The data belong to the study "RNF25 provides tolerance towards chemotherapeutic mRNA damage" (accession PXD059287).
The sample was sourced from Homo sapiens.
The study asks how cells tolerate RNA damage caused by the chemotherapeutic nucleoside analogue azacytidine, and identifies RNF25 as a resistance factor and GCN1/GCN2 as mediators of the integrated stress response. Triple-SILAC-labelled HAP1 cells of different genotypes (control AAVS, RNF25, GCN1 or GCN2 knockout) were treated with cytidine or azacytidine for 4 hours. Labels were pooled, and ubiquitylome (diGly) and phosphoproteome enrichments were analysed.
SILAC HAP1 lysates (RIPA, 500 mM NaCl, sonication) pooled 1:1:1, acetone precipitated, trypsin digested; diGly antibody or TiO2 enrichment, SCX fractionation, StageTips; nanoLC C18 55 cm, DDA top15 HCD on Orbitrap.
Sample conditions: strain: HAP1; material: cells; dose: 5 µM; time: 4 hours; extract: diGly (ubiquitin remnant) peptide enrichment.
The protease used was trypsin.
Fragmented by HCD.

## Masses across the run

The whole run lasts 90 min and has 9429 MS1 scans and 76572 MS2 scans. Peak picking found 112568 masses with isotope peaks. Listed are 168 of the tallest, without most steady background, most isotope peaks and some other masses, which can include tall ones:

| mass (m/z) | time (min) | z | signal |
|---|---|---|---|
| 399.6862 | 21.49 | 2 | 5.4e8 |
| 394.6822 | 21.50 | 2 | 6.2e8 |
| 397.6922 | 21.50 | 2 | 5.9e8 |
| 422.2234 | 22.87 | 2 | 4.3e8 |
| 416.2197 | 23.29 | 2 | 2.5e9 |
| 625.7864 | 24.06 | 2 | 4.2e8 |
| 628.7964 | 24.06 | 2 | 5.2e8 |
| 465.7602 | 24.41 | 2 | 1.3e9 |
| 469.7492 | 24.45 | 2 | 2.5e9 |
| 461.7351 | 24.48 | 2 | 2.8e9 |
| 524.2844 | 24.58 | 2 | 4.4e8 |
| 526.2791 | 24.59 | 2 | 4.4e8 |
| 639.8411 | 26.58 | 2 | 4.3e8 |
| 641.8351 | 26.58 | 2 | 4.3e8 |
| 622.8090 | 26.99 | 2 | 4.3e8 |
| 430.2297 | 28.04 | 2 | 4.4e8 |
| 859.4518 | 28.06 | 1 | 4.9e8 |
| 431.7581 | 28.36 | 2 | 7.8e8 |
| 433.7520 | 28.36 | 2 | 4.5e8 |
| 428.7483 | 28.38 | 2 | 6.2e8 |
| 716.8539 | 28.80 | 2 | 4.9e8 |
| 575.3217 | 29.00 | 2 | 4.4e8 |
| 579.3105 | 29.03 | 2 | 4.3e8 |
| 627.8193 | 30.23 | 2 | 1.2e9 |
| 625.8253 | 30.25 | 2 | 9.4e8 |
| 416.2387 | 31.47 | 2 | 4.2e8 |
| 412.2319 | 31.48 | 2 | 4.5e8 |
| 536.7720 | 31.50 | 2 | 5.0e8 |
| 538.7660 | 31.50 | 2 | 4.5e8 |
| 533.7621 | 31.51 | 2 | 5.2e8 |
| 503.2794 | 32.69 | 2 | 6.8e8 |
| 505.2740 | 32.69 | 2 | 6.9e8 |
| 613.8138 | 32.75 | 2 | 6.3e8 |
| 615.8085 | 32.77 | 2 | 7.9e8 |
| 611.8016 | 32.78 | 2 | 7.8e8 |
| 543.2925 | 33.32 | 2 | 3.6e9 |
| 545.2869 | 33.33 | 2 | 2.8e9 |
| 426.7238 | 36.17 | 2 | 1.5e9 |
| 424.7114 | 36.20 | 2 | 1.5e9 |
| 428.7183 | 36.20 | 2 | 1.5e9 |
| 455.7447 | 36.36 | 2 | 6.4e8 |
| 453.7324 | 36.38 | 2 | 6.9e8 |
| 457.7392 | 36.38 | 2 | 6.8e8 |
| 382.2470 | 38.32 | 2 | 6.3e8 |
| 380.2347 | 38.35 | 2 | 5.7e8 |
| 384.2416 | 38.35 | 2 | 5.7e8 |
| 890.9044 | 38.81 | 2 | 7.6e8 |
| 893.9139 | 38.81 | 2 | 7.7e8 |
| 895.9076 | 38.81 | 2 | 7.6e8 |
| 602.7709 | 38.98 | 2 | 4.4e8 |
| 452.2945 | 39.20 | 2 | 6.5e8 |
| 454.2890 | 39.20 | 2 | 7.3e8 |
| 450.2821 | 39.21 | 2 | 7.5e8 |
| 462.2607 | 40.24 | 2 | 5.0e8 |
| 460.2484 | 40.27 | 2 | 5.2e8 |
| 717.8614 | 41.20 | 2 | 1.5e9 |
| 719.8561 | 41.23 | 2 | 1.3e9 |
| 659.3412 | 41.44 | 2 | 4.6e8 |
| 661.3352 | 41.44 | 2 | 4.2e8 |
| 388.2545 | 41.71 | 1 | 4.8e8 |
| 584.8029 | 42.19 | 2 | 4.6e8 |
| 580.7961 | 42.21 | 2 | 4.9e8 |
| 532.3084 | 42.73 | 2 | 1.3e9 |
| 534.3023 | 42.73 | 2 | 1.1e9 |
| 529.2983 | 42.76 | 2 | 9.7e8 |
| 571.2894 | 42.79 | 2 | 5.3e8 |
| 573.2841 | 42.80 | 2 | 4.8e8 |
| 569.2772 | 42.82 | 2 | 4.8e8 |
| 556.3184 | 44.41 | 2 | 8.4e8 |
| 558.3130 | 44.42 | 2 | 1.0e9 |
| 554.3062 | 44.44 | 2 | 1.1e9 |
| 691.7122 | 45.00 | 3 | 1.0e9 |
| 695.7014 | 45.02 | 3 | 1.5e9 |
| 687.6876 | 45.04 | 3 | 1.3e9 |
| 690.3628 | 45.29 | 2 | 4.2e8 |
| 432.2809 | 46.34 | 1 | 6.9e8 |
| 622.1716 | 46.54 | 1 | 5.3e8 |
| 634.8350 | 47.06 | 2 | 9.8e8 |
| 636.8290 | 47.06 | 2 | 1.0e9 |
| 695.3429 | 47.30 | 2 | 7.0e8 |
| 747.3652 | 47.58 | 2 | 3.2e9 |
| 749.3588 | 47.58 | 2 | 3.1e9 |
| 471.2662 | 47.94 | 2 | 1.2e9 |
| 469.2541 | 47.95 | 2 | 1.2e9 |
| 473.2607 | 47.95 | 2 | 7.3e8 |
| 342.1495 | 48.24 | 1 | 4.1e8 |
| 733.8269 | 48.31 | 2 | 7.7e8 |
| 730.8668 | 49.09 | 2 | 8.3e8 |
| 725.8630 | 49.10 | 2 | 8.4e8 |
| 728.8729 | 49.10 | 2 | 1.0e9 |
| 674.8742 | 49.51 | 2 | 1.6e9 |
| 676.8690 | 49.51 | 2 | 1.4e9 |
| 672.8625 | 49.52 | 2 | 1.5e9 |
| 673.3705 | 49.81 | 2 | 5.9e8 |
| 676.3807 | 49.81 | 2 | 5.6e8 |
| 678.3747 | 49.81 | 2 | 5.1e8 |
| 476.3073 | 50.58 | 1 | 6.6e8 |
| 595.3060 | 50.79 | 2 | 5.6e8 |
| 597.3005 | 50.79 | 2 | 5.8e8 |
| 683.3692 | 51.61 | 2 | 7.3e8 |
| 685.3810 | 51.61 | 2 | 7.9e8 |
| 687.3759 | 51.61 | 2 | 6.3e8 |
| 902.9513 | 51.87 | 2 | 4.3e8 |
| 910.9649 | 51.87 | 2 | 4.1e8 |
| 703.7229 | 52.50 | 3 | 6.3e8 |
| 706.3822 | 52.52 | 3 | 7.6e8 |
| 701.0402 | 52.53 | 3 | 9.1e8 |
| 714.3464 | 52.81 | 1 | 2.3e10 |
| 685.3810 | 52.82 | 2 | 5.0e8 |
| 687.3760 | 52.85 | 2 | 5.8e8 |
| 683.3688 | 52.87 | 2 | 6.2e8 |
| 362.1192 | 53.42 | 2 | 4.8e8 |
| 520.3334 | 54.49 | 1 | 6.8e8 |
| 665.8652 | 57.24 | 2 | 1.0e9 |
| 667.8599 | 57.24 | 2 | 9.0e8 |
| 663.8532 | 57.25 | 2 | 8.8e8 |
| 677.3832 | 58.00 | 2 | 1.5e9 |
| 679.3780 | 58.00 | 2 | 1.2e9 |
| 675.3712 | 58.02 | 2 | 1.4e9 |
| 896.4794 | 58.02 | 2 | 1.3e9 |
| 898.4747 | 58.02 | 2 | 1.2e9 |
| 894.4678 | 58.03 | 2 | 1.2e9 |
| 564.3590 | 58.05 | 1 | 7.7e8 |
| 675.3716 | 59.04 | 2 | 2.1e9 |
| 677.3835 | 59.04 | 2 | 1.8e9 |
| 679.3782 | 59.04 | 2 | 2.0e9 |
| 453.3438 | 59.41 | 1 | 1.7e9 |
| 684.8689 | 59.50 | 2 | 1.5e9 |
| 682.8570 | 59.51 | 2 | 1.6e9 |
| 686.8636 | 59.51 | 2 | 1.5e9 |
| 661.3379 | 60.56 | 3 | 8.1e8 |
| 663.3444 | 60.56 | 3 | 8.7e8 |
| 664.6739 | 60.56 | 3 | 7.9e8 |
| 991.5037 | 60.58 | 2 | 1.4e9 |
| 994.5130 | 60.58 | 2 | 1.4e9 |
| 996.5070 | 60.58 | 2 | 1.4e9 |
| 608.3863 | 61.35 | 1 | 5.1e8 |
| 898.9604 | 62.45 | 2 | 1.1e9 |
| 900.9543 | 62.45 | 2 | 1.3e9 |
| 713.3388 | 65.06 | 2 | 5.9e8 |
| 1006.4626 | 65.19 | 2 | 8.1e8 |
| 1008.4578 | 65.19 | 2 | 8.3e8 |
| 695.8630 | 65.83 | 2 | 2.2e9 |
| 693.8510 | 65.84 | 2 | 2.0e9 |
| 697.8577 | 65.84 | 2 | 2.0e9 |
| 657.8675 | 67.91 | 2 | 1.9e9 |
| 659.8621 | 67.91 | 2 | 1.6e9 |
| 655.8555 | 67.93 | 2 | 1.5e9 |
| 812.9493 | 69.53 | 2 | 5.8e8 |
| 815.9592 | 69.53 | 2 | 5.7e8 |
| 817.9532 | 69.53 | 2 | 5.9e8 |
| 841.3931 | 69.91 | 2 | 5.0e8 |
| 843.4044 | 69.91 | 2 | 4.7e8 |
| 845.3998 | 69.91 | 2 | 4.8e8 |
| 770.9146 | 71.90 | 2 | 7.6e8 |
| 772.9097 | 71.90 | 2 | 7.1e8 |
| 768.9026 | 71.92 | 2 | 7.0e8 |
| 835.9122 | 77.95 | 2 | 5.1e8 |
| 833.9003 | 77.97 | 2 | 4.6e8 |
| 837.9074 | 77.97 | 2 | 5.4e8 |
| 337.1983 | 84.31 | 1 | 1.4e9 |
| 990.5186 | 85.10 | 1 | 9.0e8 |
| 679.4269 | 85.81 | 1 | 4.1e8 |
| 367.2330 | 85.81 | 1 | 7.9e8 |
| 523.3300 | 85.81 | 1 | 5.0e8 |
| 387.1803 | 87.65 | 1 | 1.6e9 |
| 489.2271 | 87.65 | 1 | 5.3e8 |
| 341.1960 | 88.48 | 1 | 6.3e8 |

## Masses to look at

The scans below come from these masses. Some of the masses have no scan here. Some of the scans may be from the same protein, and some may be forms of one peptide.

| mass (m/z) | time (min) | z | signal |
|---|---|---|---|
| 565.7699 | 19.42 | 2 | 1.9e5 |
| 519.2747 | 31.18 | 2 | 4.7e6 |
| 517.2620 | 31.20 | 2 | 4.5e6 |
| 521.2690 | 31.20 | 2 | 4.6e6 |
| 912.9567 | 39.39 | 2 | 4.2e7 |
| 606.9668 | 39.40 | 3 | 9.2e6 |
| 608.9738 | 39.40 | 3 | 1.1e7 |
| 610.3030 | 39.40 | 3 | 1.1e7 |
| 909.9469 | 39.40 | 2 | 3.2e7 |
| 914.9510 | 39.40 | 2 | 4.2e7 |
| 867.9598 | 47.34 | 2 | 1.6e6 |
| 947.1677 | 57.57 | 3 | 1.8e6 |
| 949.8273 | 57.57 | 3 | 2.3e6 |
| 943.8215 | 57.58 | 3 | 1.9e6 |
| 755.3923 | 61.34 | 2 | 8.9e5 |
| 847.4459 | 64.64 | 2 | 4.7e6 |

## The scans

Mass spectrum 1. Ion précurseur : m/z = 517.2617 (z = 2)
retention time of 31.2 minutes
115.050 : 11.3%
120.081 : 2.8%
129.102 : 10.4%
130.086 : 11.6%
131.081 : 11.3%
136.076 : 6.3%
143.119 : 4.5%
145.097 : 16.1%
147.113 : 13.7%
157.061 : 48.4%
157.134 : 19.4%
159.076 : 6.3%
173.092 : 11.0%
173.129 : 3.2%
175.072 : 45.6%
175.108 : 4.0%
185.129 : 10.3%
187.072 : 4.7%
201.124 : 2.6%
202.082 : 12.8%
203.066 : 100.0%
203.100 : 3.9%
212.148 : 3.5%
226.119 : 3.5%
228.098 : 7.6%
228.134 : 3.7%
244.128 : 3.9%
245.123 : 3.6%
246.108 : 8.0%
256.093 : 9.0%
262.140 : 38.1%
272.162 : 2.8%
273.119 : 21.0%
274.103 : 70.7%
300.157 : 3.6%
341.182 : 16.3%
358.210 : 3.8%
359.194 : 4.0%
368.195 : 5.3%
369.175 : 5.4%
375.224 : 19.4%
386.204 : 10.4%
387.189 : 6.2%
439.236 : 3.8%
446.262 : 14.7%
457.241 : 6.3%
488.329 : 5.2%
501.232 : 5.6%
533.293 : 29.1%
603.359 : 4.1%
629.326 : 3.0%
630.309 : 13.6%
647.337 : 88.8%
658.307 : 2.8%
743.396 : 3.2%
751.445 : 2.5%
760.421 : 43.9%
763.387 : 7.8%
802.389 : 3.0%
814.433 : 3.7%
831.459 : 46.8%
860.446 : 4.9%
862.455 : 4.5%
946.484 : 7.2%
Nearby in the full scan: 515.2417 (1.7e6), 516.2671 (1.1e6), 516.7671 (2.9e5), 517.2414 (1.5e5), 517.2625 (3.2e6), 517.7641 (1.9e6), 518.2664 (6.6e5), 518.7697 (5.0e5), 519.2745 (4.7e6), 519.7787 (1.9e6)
What it could be: {"SDALNSAIDK": 0.99}
From: Catenin alpha-1 (CTNNA1, P35221)
Fragment annotation:
147.113: y1
262.140: y2
375.224: y3
446.262: y4
533.293: y5
647.337: y6
760.421: y7
831.459: y8
946.484: y9
203.066: b2
274.103: b3
387.189: b4
501.232: b5
129.102: y1-H2O
130.086: y1-NH3
244.128: y2-H2O
629.326: y6-H2O
630.309: y6-NH3
743.396: y7-NH3
814.433: y8-NH3
256.093: b3-H2O
369.175: b4-H2O
175.072: a2
246.108: a3
359.194: a4
131.081: int. SA-CO
157.134: int. AL-CO
159.076: int. SA
185.129: int. AL
187.072: int. DA
202.082: int. NS
228.134: int. LN
272.162: int. SAI
273.119: int. NSA
300.157: int. DAL
386.204: int. ALNS

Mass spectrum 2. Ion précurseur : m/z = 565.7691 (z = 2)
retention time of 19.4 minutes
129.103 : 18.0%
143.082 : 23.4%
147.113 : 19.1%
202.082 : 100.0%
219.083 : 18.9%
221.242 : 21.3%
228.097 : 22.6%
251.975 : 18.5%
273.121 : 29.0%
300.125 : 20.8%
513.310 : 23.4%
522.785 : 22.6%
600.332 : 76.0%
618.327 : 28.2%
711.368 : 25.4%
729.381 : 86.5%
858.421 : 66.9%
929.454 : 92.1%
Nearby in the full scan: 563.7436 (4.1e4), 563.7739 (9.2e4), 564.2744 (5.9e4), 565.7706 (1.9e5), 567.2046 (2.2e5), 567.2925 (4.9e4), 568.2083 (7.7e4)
What it could be: {"SNAEESSLQR(+10.01)": 0.99}
From: DCN1-like protein 3 (DCUN1D3, Q8IWE4)
Fragment annotation:
513.310: y4
600.332: y5
729.381: y6
858.421: y7
929.454: y8
202.082: b2
273.121: b3
711.368: y6-H2O

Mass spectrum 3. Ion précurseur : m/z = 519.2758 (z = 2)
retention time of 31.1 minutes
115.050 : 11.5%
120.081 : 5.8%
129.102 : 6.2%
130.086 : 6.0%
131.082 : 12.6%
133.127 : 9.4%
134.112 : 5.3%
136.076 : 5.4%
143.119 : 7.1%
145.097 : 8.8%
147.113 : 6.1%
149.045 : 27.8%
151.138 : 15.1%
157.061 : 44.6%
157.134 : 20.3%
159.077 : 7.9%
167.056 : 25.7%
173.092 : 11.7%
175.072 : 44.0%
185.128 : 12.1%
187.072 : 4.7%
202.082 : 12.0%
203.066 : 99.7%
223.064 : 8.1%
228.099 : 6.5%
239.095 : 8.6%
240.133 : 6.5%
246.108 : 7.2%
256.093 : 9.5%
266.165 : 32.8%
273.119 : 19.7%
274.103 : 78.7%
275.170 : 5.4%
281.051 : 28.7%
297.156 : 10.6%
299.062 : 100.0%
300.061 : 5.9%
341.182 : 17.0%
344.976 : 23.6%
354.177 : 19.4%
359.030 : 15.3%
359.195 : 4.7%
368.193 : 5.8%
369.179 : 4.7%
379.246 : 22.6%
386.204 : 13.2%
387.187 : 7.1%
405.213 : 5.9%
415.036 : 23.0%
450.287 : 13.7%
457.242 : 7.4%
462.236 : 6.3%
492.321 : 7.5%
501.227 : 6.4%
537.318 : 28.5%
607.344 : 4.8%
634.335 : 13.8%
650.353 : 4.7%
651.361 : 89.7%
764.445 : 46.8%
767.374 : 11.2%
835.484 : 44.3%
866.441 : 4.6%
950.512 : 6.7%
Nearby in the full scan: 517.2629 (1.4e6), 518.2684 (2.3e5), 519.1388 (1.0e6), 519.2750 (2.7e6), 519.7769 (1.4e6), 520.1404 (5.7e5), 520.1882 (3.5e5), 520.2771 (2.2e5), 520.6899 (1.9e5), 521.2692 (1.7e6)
Against scan 1, this peptide measures about 4.03 Da heavier. The peaks in common include that scan's b2, b3, b4 and b5. Moved by the same mass: scan 1's y1 to 151.138, y2 to 266.165, y3 to 379.246, y4 to 450.287, y5 to 537.318.
What it could be: {"SDALNSAIDK(+4.03)": 0.99}
From: Catenin alpha-1 (CTNNA1, P35221)
Fragment annotation:
151.138: y1
266.165: y2
379.246: y3
450.287: y4
537.318: y5
651.361: y6
764.445: y7
835.484: y8
950.512: y9
203.066: b2
274.103: b3
387.187: b4
501.227: b5
133.127: y1-H2O
134.112: y1-NH3
634.335: y6-NH3
256.093: b3-H2O
369.179: b4-H2O
175.072: a2
246.108: a3
359.195: a4
131.082: int. SA-CO
157.134: int. AL-CO
159.077: int. SA
185.128: int. AL
187.072: int. DA
202.082: int. NS
273.119: int. NSA
386.204: int. ALNS

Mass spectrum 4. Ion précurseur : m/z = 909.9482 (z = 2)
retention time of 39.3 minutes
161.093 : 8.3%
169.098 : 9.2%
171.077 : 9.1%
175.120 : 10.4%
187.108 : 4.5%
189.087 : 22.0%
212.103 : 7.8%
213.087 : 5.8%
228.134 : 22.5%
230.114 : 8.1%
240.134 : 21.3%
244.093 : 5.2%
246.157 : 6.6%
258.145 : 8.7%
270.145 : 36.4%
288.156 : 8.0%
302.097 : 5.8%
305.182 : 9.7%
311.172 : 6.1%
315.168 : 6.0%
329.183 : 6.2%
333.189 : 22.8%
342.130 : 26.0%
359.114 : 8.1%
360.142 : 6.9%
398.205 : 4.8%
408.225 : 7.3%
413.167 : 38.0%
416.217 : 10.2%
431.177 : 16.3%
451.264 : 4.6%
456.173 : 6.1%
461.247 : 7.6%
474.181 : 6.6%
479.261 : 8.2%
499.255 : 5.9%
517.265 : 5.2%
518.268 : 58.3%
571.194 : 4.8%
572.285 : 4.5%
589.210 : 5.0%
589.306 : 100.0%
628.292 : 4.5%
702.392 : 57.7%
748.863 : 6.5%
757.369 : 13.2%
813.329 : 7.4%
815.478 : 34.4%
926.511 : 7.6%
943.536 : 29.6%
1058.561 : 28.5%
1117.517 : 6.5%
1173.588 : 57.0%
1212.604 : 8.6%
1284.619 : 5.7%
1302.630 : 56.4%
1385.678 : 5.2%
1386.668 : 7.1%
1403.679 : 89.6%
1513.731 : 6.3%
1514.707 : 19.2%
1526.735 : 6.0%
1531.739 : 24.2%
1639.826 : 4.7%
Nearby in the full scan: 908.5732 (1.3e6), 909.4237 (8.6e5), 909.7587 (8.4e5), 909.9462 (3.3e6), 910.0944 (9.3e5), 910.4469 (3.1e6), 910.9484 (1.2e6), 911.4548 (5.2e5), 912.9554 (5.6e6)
What it could be: {"TSVQTEDDQLIAGQSAR": 0.99}
From: Catenin alpha-1 (CTNNA1, P35221) (or a close relative)
Fragment annotation:
175.120: y1
246.157: y2
333.189: y3
461.247: y4
518.268: y5
589.306: y6
702.392: y7
815.478: y8
943.536: y9
1058.561: y10
1173.588: y11
1302.630: y12
1403.679: y13
1531.739: y14
189.087: b2
288.156: b3
416.217: b4
517.265: b5
572.285: y6-NH3
926.511: y9-NH3
1385.678: y13-H2O
1513.731: y14-H2O
1514.707: y14-NH3
757.369: y14-H2O++
171.077: b2-H2O
270.145: b3-H2O
398.205: b4-H2O
499.255: b5-H2O
628.292: b6-H2O
161.093: a2
169.098: int. SV-H2O
187.108: int. SV
212.103: int. QT-H2O
228.134: int. VQ
230.114: int. QT
244.093: int. DQ
311.172: int. VQT-H2O
315.168: int. SVQ
329.183: int. VQT
474.181: int. QTED

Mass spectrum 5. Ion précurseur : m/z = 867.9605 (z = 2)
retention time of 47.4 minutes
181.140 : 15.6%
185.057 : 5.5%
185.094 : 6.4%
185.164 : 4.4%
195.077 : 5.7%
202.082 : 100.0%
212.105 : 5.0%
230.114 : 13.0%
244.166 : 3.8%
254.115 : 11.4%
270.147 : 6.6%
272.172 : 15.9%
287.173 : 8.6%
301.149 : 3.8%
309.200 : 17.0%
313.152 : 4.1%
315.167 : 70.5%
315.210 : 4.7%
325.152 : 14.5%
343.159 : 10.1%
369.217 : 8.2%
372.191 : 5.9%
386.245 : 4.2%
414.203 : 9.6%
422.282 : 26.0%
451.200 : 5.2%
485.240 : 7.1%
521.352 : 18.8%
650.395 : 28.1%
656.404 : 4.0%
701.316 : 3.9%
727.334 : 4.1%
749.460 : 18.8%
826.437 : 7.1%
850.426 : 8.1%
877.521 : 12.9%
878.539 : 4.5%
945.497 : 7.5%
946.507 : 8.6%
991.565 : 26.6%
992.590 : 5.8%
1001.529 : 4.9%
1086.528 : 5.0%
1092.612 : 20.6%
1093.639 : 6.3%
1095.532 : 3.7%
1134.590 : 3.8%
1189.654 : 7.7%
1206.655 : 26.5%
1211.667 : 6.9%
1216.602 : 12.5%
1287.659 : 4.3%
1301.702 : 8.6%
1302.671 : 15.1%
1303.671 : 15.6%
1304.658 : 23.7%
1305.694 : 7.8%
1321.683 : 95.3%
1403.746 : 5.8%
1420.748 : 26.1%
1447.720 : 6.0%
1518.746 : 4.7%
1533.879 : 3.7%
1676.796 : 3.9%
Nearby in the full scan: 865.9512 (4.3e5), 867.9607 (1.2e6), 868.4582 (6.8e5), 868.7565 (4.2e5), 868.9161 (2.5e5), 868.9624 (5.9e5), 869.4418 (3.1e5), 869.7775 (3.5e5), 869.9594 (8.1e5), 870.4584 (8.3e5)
What it could be: {"SNLVDNTNQVEVLQR(+6.02)": 0.99}
From: ATP-dependent RNA helicase DDX19A (DDX19A, Q9NUU7) (or a close relative)
Fragment annotation:
181.140: y1
309.200: y2
422.282: y3
521.352: y4
650.395: y5
749.460: y6
877.521: y7
991.565: y8
1092.612: y9
1206.655: y10
1321.683: y11
1420.748: y12
202.082: b2
315.167: b3
1303.671: y11-H2O
1304.658: y11-NH3
185.057: b2-NH3
287.173: a3

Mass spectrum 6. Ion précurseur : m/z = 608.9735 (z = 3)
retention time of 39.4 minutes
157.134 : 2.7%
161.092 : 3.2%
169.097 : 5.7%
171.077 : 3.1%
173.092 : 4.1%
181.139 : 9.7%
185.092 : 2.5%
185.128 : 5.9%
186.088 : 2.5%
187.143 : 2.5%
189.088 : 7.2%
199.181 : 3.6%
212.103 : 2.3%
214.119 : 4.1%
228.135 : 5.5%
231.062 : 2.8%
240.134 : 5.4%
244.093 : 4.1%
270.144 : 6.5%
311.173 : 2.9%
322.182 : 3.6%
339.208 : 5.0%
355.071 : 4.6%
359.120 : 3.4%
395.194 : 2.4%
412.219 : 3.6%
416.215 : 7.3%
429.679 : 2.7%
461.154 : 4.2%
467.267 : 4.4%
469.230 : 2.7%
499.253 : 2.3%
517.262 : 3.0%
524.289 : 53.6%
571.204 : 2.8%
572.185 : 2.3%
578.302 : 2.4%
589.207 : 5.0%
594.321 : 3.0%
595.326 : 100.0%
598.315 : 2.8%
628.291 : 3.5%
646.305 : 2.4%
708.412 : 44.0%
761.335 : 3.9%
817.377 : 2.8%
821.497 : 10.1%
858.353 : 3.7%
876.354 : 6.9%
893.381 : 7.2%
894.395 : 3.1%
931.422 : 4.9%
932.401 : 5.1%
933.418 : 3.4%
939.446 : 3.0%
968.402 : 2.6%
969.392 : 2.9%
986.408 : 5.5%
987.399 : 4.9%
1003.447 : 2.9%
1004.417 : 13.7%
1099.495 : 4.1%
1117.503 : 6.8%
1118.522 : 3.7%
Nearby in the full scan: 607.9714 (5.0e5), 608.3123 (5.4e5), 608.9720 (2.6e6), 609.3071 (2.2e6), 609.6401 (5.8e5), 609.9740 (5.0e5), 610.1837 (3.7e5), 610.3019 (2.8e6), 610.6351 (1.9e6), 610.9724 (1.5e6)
Against scan 4, this peptide measures about 6.02 Da heavier. Shared peaks include scan 4's b2, b4 and b5. Moved by the same mass: scan 4's y1 to 181.139, y3 to 339.208, y4 to 467.267, y5 to 524.289, y6 to 595.326.
What it could be: {"TSVQTEDDQLIAGQSAR(+6.02)": 0.99}
From: Catenin alpha-1 (CTNNA1, P35221) (or a close relative)
Fragment annotation:
181.139: y1
339.208: y3
467.267: y4
524.289: y5
595.326: y6
708.412: y7
821.497: y8
189.088: b2
416.215: b4
517.262: b5
646.305: b6
761.335: b7
876.354: b8
1004.417: b9
1117.503: b10
322.182: y3-NH3
578.302: y6-NH3
171.077: b2-H2O
270.144: b3-H2O
499.253: b5-H2O
628.291: b6-H2O
858.353: b8-H2O
986.408: b9-H2O
987.399: b9-NH3
1099.495: b10-H2O
161.092: a2
157.134: int. IA-CO
185.128: int. IA
186.088: int. GQ
228.135: int. VQ
231.062: int. DD
244.093: int. DQ
359.120: int. DDQ
461.154: int. TEDD

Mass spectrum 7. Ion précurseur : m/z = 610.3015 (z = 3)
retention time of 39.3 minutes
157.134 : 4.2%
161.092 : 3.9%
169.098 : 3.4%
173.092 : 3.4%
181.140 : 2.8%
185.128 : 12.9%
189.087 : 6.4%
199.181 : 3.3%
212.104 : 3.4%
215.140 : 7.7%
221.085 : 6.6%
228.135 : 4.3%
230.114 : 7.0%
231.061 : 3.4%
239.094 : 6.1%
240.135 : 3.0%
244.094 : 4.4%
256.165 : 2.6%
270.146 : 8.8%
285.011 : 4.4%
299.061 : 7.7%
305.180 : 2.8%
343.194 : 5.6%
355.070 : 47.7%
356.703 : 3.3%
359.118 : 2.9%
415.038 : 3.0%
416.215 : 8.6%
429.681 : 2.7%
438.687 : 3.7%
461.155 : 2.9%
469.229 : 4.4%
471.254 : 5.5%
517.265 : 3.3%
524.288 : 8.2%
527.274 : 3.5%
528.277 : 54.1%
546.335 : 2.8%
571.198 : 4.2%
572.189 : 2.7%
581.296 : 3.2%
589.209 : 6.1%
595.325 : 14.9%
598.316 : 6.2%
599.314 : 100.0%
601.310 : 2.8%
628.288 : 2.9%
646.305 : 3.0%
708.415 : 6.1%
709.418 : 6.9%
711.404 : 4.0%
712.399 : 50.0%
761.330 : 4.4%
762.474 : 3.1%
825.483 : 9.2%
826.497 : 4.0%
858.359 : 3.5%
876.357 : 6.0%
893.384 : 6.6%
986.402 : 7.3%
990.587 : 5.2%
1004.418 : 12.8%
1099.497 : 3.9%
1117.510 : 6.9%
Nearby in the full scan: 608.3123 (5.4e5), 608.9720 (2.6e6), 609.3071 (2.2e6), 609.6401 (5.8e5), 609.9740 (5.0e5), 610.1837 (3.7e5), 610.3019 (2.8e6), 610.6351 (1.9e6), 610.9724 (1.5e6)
Against scan 4, the neutral mass is about 10.00 Da heavier. The peaks in common include scan 4's b2, b4 and b5. Moved by the same mass: that scan's y2 to 256.165, y3 to 343.194, y4 to 471.254, y5 to 528.277, y6 to 599.314.
What it could be: {"TSVQTEDDQLIAGQSAR(+10.01)": 0.99}
From: Catenin alpha-1 (CTNNA1, P35221) (or a close relative)
Fragment annotation:
185.128: y1
256.165: y2
343.194: y3
471.254: y4
528.277: y5
599.314: y6
712.399: y7
356.703: y7++
825.483: y8
189.087: b2
416.215: b4
517.265: b5
646.305: b6
761.330: b7
876.357: b8
1004.418: b9
1117.510: b10
270.146: b3-H2O
628.288: b6-H2O
986.402: b9-H2O
1099.497: b10-H2O
161.092: a2
212.104: int. QT-H2O
228.135: int. VQ
230.114: int. QT
231.061: int. DD
244.094: int. DQ
359.118: int. DDQ
461.155: int. TEDD

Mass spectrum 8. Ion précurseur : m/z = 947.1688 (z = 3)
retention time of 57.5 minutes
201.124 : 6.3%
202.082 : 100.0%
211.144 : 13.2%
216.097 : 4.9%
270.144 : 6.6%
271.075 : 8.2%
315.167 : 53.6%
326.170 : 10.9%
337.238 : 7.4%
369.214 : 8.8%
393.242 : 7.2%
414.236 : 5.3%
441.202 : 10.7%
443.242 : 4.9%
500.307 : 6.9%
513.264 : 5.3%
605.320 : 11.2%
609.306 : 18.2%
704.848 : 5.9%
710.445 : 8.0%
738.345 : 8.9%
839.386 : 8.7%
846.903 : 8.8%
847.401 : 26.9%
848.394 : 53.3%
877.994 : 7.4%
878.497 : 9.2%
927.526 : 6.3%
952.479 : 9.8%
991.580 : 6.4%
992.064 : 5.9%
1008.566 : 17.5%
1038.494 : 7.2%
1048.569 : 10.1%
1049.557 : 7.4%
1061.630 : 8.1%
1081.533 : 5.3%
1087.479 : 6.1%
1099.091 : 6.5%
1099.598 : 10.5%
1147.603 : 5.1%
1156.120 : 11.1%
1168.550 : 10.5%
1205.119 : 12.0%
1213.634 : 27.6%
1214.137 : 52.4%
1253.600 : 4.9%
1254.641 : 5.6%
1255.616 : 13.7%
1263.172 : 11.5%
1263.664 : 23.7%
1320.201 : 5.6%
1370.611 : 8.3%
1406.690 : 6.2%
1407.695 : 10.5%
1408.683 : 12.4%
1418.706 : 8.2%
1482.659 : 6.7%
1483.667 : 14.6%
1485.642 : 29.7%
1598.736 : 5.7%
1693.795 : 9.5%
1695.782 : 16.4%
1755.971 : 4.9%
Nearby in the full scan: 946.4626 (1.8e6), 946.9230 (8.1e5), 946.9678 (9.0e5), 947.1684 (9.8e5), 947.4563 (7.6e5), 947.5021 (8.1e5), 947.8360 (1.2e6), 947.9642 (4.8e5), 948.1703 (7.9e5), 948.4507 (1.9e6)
What it could be: {"SNLVDNTNQVEVLQR(+6.02)DPNSPLYSVK(+4.03)": 0.99}
From: ATP-dependent RNA helicase DDX19A (DDX19A, Q9NUU7) (or a close relative)
Fragment annotation:
337.238: y3
500.307: y4
710.445: y6
1008.566: y9
877.994: y15++
927.526: y16++
1048.569: y18++
1099.091: y19++
1156.120: y20++
1213.634: y21++
1263.172: y22++
202.082: b2
315.167: b3
414.236: b4
1147.603: y20-NH3++
1205.119: y21-NH3++
1254.641: y22-NH3++
878.497: y15++ isotope
1099.598: y19++ isotope
1214.137: y21++ isotope
1263.664: y22++ isotope

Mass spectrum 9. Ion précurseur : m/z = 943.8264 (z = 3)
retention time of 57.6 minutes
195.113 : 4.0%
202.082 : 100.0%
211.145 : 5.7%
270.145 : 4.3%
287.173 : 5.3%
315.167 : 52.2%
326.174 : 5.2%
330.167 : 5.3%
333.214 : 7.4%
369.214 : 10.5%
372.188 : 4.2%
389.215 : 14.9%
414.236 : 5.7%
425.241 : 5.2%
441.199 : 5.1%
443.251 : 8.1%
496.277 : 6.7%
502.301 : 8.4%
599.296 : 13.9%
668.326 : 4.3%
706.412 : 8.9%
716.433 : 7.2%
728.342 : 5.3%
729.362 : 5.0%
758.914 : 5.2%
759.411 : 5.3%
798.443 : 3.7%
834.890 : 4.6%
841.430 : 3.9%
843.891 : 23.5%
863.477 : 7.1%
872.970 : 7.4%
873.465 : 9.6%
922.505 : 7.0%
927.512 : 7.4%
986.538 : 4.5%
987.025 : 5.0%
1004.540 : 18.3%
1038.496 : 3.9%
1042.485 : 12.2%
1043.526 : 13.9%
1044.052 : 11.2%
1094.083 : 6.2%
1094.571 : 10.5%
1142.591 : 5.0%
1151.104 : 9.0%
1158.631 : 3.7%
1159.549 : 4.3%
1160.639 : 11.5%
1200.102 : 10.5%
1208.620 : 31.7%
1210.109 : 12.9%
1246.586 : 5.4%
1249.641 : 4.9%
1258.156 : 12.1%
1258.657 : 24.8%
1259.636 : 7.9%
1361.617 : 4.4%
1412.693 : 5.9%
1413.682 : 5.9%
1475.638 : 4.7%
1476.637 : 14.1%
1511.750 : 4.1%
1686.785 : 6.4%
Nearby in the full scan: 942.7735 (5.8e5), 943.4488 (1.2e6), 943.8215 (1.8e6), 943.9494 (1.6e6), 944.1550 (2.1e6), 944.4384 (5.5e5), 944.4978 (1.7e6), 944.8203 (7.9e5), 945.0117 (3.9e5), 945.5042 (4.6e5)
Compared with scan 8, the neutral mass is about 10.03 Da lighter. Shared peaks include that scan's b2, b3 and b4. Shifted by that mass, divided by the ion's charge: that scan's y15++ to 872.970, y16++ to 922.505, y19++ to 1094.083, y20++ to 1151.104, y21++ to 1208.620.
What it could be: {"SNLVDNTNQVEVLQRDPNSPLYSVK": 0.90}
From: ATP-dependent RNA helicase DDX19A (DDX19A, Q9NUU7) (or a close relative)
Fragment annotation:
333.214: y3
496.277: y4
706.412: y6
1004.540: y9
758.914: y13++
872.970: y15++
922.505: y16++
986.538: y17++
1094.083: y19++
1151.104: y20++
1208.620: y21++
1258.156: y22++
202.082: b2
315.167: b3
414.236: b4
1258.657: y11-NH3
1142.591: y20-NH3++
1200.102: y21-NH3++
1249.641: y22-NH3++
287.173: a3
211.145: int. PL
759.411: y13++ isotope
873.465: y15++ isotope

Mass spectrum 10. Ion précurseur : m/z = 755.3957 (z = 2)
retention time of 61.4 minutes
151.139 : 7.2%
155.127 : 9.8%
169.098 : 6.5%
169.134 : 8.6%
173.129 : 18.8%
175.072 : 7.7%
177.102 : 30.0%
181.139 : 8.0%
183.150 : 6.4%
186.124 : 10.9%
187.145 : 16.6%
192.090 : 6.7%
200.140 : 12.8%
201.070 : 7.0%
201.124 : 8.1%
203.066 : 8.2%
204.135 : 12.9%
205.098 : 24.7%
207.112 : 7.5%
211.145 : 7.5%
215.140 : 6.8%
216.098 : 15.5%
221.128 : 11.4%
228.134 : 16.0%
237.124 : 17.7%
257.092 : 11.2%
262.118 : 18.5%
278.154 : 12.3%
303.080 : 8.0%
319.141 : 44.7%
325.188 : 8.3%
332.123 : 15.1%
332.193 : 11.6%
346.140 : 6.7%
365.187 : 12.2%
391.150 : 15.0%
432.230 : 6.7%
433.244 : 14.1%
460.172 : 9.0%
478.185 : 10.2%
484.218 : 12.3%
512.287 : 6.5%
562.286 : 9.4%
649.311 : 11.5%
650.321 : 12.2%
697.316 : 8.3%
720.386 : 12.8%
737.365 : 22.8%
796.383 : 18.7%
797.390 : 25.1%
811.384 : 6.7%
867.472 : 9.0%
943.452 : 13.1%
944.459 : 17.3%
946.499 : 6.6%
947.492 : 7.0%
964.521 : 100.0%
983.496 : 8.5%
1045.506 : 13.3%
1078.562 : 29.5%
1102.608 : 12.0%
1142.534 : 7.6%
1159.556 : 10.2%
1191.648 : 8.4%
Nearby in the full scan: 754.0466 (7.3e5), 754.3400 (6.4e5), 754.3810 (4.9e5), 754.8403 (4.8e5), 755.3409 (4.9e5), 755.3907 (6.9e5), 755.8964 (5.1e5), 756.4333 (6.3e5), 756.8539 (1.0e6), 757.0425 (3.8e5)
What it could be: {"GFNLNPLNQDELK(+8.01)": 0.99}
From: p53 and DNA damage-regulated protein 1 (PDRG1, Q9NUG6)
Fragment annotation:
155.127: y1
512.287: y4
867.472: y7
964.521: y8
1078.562: y9
1191.648: y10
205.098: b2
319.141: b3
432.230: b4
737.365: y6-NH3
947.492: y8-NH3
177.102: a2
325.188: int. LNP
697.316: int. PLNQDE

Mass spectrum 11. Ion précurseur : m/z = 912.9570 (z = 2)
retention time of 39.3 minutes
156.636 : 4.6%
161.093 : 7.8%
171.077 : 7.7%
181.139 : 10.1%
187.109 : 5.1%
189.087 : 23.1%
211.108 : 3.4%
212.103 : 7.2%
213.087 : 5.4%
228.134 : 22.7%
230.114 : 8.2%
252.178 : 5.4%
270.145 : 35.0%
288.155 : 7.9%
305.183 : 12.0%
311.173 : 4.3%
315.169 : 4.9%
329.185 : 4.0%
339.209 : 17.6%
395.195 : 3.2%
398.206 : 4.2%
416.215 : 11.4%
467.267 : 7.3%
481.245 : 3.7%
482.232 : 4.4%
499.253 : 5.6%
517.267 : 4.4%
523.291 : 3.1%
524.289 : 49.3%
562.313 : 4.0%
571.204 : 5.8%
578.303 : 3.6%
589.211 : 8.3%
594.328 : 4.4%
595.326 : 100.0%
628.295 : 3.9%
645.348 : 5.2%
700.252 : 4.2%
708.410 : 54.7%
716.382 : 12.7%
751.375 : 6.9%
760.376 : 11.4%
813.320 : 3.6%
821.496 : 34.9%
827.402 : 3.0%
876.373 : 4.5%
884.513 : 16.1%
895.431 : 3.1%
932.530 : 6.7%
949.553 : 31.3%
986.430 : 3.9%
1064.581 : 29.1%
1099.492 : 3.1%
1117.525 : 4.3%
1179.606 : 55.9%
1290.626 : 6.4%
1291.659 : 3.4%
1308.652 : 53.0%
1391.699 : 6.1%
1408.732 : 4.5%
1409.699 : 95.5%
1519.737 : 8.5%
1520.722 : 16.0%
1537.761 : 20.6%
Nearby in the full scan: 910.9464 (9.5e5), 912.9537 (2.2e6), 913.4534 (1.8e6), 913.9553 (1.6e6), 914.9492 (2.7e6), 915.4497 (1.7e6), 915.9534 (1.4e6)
The same neutral mass as scan 6, at another charge and at about the same time. Recurring here: that scan's b5, y1, y3, y4, y5, y6, y7 and y8.
What it could be: {"TSVQTEDDQLIAGQSAR(+6.02)": 0.99}
From: Catenin alpha-1 (CTNNA1, P35221) (or a close relative)
Fragment annotation:
181.139: y1
252.178: y2
339.209: y3
467.267: y4
524.289: y5
595.326: y6
708.410: y7
821.496: y8
949.553: y9
1064.581: y10
1179.606: y11
1308.652: y12
1409.699: y13
1537.761: y14
189.087: b2
288.155: b3
416.215: b4
517.267: b5
578.303: y6-NH3
932.530: y9-NH3
1391.699: y13-H2O
1519.737: y14-H2O
1520.722: y14-NH3
760.376: y14-H2O++
171.077: b2-H2O
270.145: b3-H2O
398.206: b4-H2O
499.253: b5-H2O
628.295: b6-H2O
1099.492: b10-H2O
161.093: a2
187.109: int. SV
212.103: int. QT-H2O
228.134: int. VQ
230.114: int. QT
311.173: int. VQT-H2O
315.169: int. SVQ
329.185: int. VQT

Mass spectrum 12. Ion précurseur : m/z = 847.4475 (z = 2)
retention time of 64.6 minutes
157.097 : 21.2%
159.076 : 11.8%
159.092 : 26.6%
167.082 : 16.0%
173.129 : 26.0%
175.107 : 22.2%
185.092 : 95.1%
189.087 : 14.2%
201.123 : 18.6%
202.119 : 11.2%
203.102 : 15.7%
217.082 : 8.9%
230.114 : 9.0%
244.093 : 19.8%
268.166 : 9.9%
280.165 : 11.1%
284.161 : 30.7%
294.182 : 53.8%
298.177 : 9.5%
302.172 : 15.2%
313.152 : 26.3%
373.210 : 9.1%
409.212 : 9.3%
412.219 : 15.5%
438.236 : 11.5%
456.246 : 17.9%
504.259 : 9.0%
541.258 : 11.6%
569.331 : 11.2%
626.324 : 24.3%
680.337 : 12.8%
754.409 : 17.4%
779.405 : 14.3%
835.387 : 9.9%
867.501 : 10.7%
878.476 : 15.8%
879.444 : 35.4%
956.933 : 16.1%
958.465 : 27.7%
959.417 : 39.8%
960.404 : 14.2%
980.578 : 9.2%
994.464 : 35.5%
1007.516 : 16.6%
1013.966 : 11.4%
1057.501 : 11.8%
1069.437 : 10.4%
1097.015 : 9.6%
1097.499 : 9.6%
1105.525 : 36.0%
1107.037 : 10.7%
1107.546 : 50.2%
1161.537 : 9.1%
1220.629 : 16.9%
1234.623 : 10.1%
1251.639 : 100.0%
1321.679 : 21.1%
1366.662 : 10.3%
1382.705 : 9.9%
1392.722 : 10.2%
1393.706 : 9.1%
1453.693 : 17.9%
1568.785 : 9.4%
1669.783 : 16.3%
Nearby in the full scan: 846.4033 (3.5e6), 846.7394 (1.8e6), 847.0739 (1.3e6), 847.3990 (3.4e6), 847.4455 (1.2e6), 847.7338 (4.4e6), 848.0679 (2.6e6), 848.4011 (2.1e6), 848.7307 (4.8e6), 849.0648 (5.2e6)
What it could be: {"TSLATILDGGEENLEK(+4.03)": 0.90}
From: Negative elongation factor C/D (NELFCD, Q8IXH7)
Fragment annotation:
879.444: y8
994.464: y9
1107.546: y10
1220.629: y11
1321.679: y12
1392.722: y13
189.087: b2
302.172: b3
373.210: b4
284.161: b3-H2O
456.246: b5-H2O
569.331: b6-H2O
244.093: int. GGE

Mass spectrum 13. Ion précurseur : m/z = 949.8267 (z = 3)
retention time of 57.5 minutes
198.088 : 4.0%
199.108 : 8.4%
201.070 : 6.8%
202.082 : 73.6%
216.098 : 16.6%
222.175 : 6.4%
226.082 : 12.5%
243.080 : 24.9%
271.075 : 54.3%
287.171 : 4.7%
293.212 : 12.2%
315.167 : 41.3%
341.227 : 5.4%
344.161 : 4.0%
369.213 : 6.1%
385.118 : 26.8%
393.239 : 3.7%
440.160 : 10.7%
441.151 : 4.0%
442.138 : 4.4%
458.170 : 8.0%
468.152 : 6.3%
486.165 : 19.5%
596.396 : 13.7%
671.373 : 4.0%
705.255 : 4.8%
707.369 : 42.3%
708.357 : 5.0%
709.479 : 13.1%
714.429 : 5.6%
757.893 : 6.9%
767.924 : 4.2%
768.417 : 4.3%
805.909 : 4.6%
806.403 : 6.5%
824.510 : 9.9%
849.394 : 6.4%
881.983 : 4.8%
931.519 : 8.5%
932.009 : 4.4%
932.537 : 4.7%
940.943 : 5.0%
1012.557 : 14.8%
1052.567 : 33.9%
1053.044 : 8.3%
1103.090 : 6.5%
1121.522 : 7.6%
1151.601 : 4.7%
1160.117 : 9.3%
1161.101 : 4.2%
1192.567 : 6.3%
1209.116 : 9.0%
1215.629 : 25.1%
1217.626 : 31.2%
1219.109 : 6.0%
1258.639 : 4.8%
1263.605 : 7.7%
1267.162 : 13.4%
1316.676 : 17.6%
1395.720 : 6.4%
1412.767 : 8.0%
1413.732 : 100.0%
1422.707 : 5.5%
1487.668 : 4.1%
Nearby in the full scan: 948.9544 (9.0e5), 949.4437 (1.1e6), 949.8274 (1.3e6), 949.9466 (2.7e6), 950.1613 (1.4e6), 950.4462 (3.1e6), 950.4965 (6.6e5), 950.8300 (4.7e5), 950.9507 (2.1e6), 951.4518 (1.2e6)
Compared with scan 9, the neutral mass is about 18.00 Da heavier. Shared peaks include that scan's b2 and b3. Shifted by that mass, divided by the ion's charge: scan 9's y13++ to 767.924, y15++ to 881.983, y16++ to 931.519, y19++ to 1103.090, y20++ to 1160.117.
What it could be: {"SNLVDNTNQVEVLQR(+10.01)DPNSPLYSVK(+8.01)": 0.99}
From: ATP-dependent RNA helicase DDX19A (DDX19A, Q9NUU7) (or a close relative)
Fragment annotation:
341.227: y3
714.429: y6
1012.557: y9
767.924: y13++
881.983: y15++
931.519: y16++
1052.567: y18++
1103.090: y19++
1160.117: y20++
1217.626: y21++
1267.162: y22++
202.082: b2
315.167: b3
1151.601: y20-NH3++
1209.116: y21-NH3++
1258.639: y22-NH3++
287.171: a3
344.161: int. TNQ

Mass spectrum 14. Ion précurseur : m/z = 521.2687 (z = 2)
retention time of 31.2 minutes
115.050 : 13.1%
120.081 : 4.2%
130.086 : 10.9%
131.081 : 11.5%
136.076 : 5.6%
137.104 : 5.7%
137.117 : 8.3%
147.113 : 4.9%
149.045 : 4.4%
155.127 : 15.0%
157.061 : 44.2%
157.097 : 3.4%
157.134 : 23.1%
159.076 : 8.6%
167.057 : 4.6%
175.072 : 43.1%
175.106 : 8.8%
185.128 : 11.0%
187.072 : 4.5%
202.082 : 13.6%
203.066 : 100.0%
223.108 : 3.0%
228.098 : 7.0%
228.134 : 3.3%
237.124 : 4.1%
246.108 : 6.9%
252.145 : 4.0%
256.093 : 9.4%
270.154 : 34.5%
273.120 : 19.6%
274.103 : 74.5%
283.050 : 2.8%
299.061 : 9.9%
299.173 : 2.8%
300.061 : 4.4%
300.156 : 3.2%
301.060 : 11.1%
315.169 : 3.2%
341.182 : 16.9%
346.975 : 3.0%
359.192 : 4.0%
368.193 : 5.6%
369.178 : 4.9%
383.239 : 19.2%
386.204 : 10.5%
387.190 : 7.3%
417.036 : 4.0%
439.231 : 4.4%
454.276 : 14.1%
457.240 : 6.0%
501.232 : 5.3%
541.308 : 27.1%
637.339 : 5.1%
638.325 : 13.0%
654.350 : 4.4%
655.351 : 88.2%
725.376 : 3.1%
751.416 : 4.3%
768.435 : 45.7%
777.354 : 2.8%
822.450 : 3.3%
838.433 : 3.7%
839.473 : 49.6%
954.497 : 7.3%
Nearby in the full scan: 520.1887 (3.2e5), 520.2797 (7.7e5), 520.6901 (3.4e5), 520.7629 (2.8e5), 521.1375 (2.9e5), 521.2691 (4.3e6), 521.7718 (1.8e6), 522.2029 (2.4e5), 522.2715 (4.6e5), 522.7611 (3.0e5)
Relative to scan 1, this peptide measures about 8.01 Da heavier. Recurring here: that scan's b2, b3, b4 and b5. Moved by the same mass: that scan's y1 to 155.127, y2 to 270.154, y3 to 383.239, y4 to 454.276, y5 to 541.308.
What it could be: {"SDALNSAIDK(+8.01)": 0.99}
From: Catenin alpha-1 (CTNNA1, P35221)
Fragment annotation:
155.127: y1
270.154: y2
383.239: y3
454.276: y4
541.308: y5
655.351: y6
768.435: y7
839.473: y8
954.497: y9
203.066: b2
274.103: b3
387.190: b4
501.232: b5
137.117: y1-H2O
252.145: y2-H2O
637.339: y6-H2O
638.325: y6-NH3
822.450: y8-NH3
256.093: b3-H2O
369.178: b4-H2O
175.072: a2
246.108: a3
359.192: a4
131.081: int. SA-CO
157.134: int. AL-CO
159.076: int. SA
185.128: int. AL
187.072: int. DA
202.082: int. NS
228.134: int. LN
273.120: int. NSA
299.173: int. ALN
300.156: int. DAL
315.169: int. LNS
386.204: int. ALNS

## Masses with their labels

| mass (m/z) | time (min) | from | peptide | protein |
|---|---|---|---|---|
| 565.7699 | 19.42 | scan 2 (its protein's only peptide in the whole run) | SNAEESSLQR(+10.01) | DCUN1D3 (rests on one peptide) |
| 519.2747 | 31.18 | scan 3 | SDALNSAIDK(+4.03) | CTNNA1 |
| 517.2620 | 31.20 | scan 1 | SDALNSAIDK | CTNNA1 |
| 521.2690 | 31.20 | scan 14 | SDALNSAIDK(+8.01) | CTNNA1 |
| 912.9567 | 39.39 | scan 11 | TSVQTEDDQLIAGQSAR(+6.02) | CTNNA1 (or a close relative) |
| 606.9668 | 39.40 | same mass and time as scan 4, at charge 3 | TSVQTEDDQLIAGQSAR | CTNNA1 (or a close relative) |
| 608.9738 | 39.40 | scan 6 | TSVQTEDDQLIAGQSAR(+6.02) | CTNNA1 (or a close relative) |
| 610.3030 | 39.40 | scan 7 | TSVQTEDDQLIAGQSAR(+10.01) | CTNNA1 (or a close relative) |
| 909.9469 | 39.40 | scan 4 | TSVQTEDDQLIAGQSAR | CTNNA1 (or a close relative) |
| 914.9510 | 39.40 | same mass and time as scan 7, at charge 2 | TSVQTEDDQLIAGQSAR(+10.01) | CTNNA1 (or a close relative) |
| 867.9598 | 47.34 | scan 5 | SNLVDNTNQVEVLQR(+6.02) | DDX19A (or a close relative) |
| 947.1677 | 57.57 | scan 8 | SNLVDNTNQVEVLQR(+6.02)DPNSPLYSVK(+4.03) | DDX19A (or a close relative) |
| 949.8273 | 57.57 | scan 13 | SNLVDNTNQVEVLQR(+10.01)DPNSPLYSVK(+8.01) | DDX19A (or a close relative) |
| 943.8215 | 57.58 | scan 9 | SNLVDNTNQVEVLQRDPNSPLYSVK | DDX19A (or a close relative) |
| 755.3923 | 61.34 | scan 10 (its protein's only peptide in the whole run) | GFNLNPLNQDELK(+8.01) | PDRG1 (rests on one peptide) |
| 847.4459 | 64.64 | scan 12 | TSLATILDGGEENLEK(+4.03) | NELFCD |

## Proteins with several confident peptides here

- Scans 1, 3, 4, 6, 7, 11 and 14: 2 peptides of Catenin alpha-1 (CTNNA1, P35221). These scans cover residues 361-370 and 654-670 of its 906 residues. 1 of the peptides could also come from a close relative.
- Scans 5, 8, 9 and 13: 2 peptides of ATP-dependent RNA helicase DDX19A (DDX19A, Q9NUU7). These scans cover residues 67-91 of its 478 residues. Each could also come from a close relative.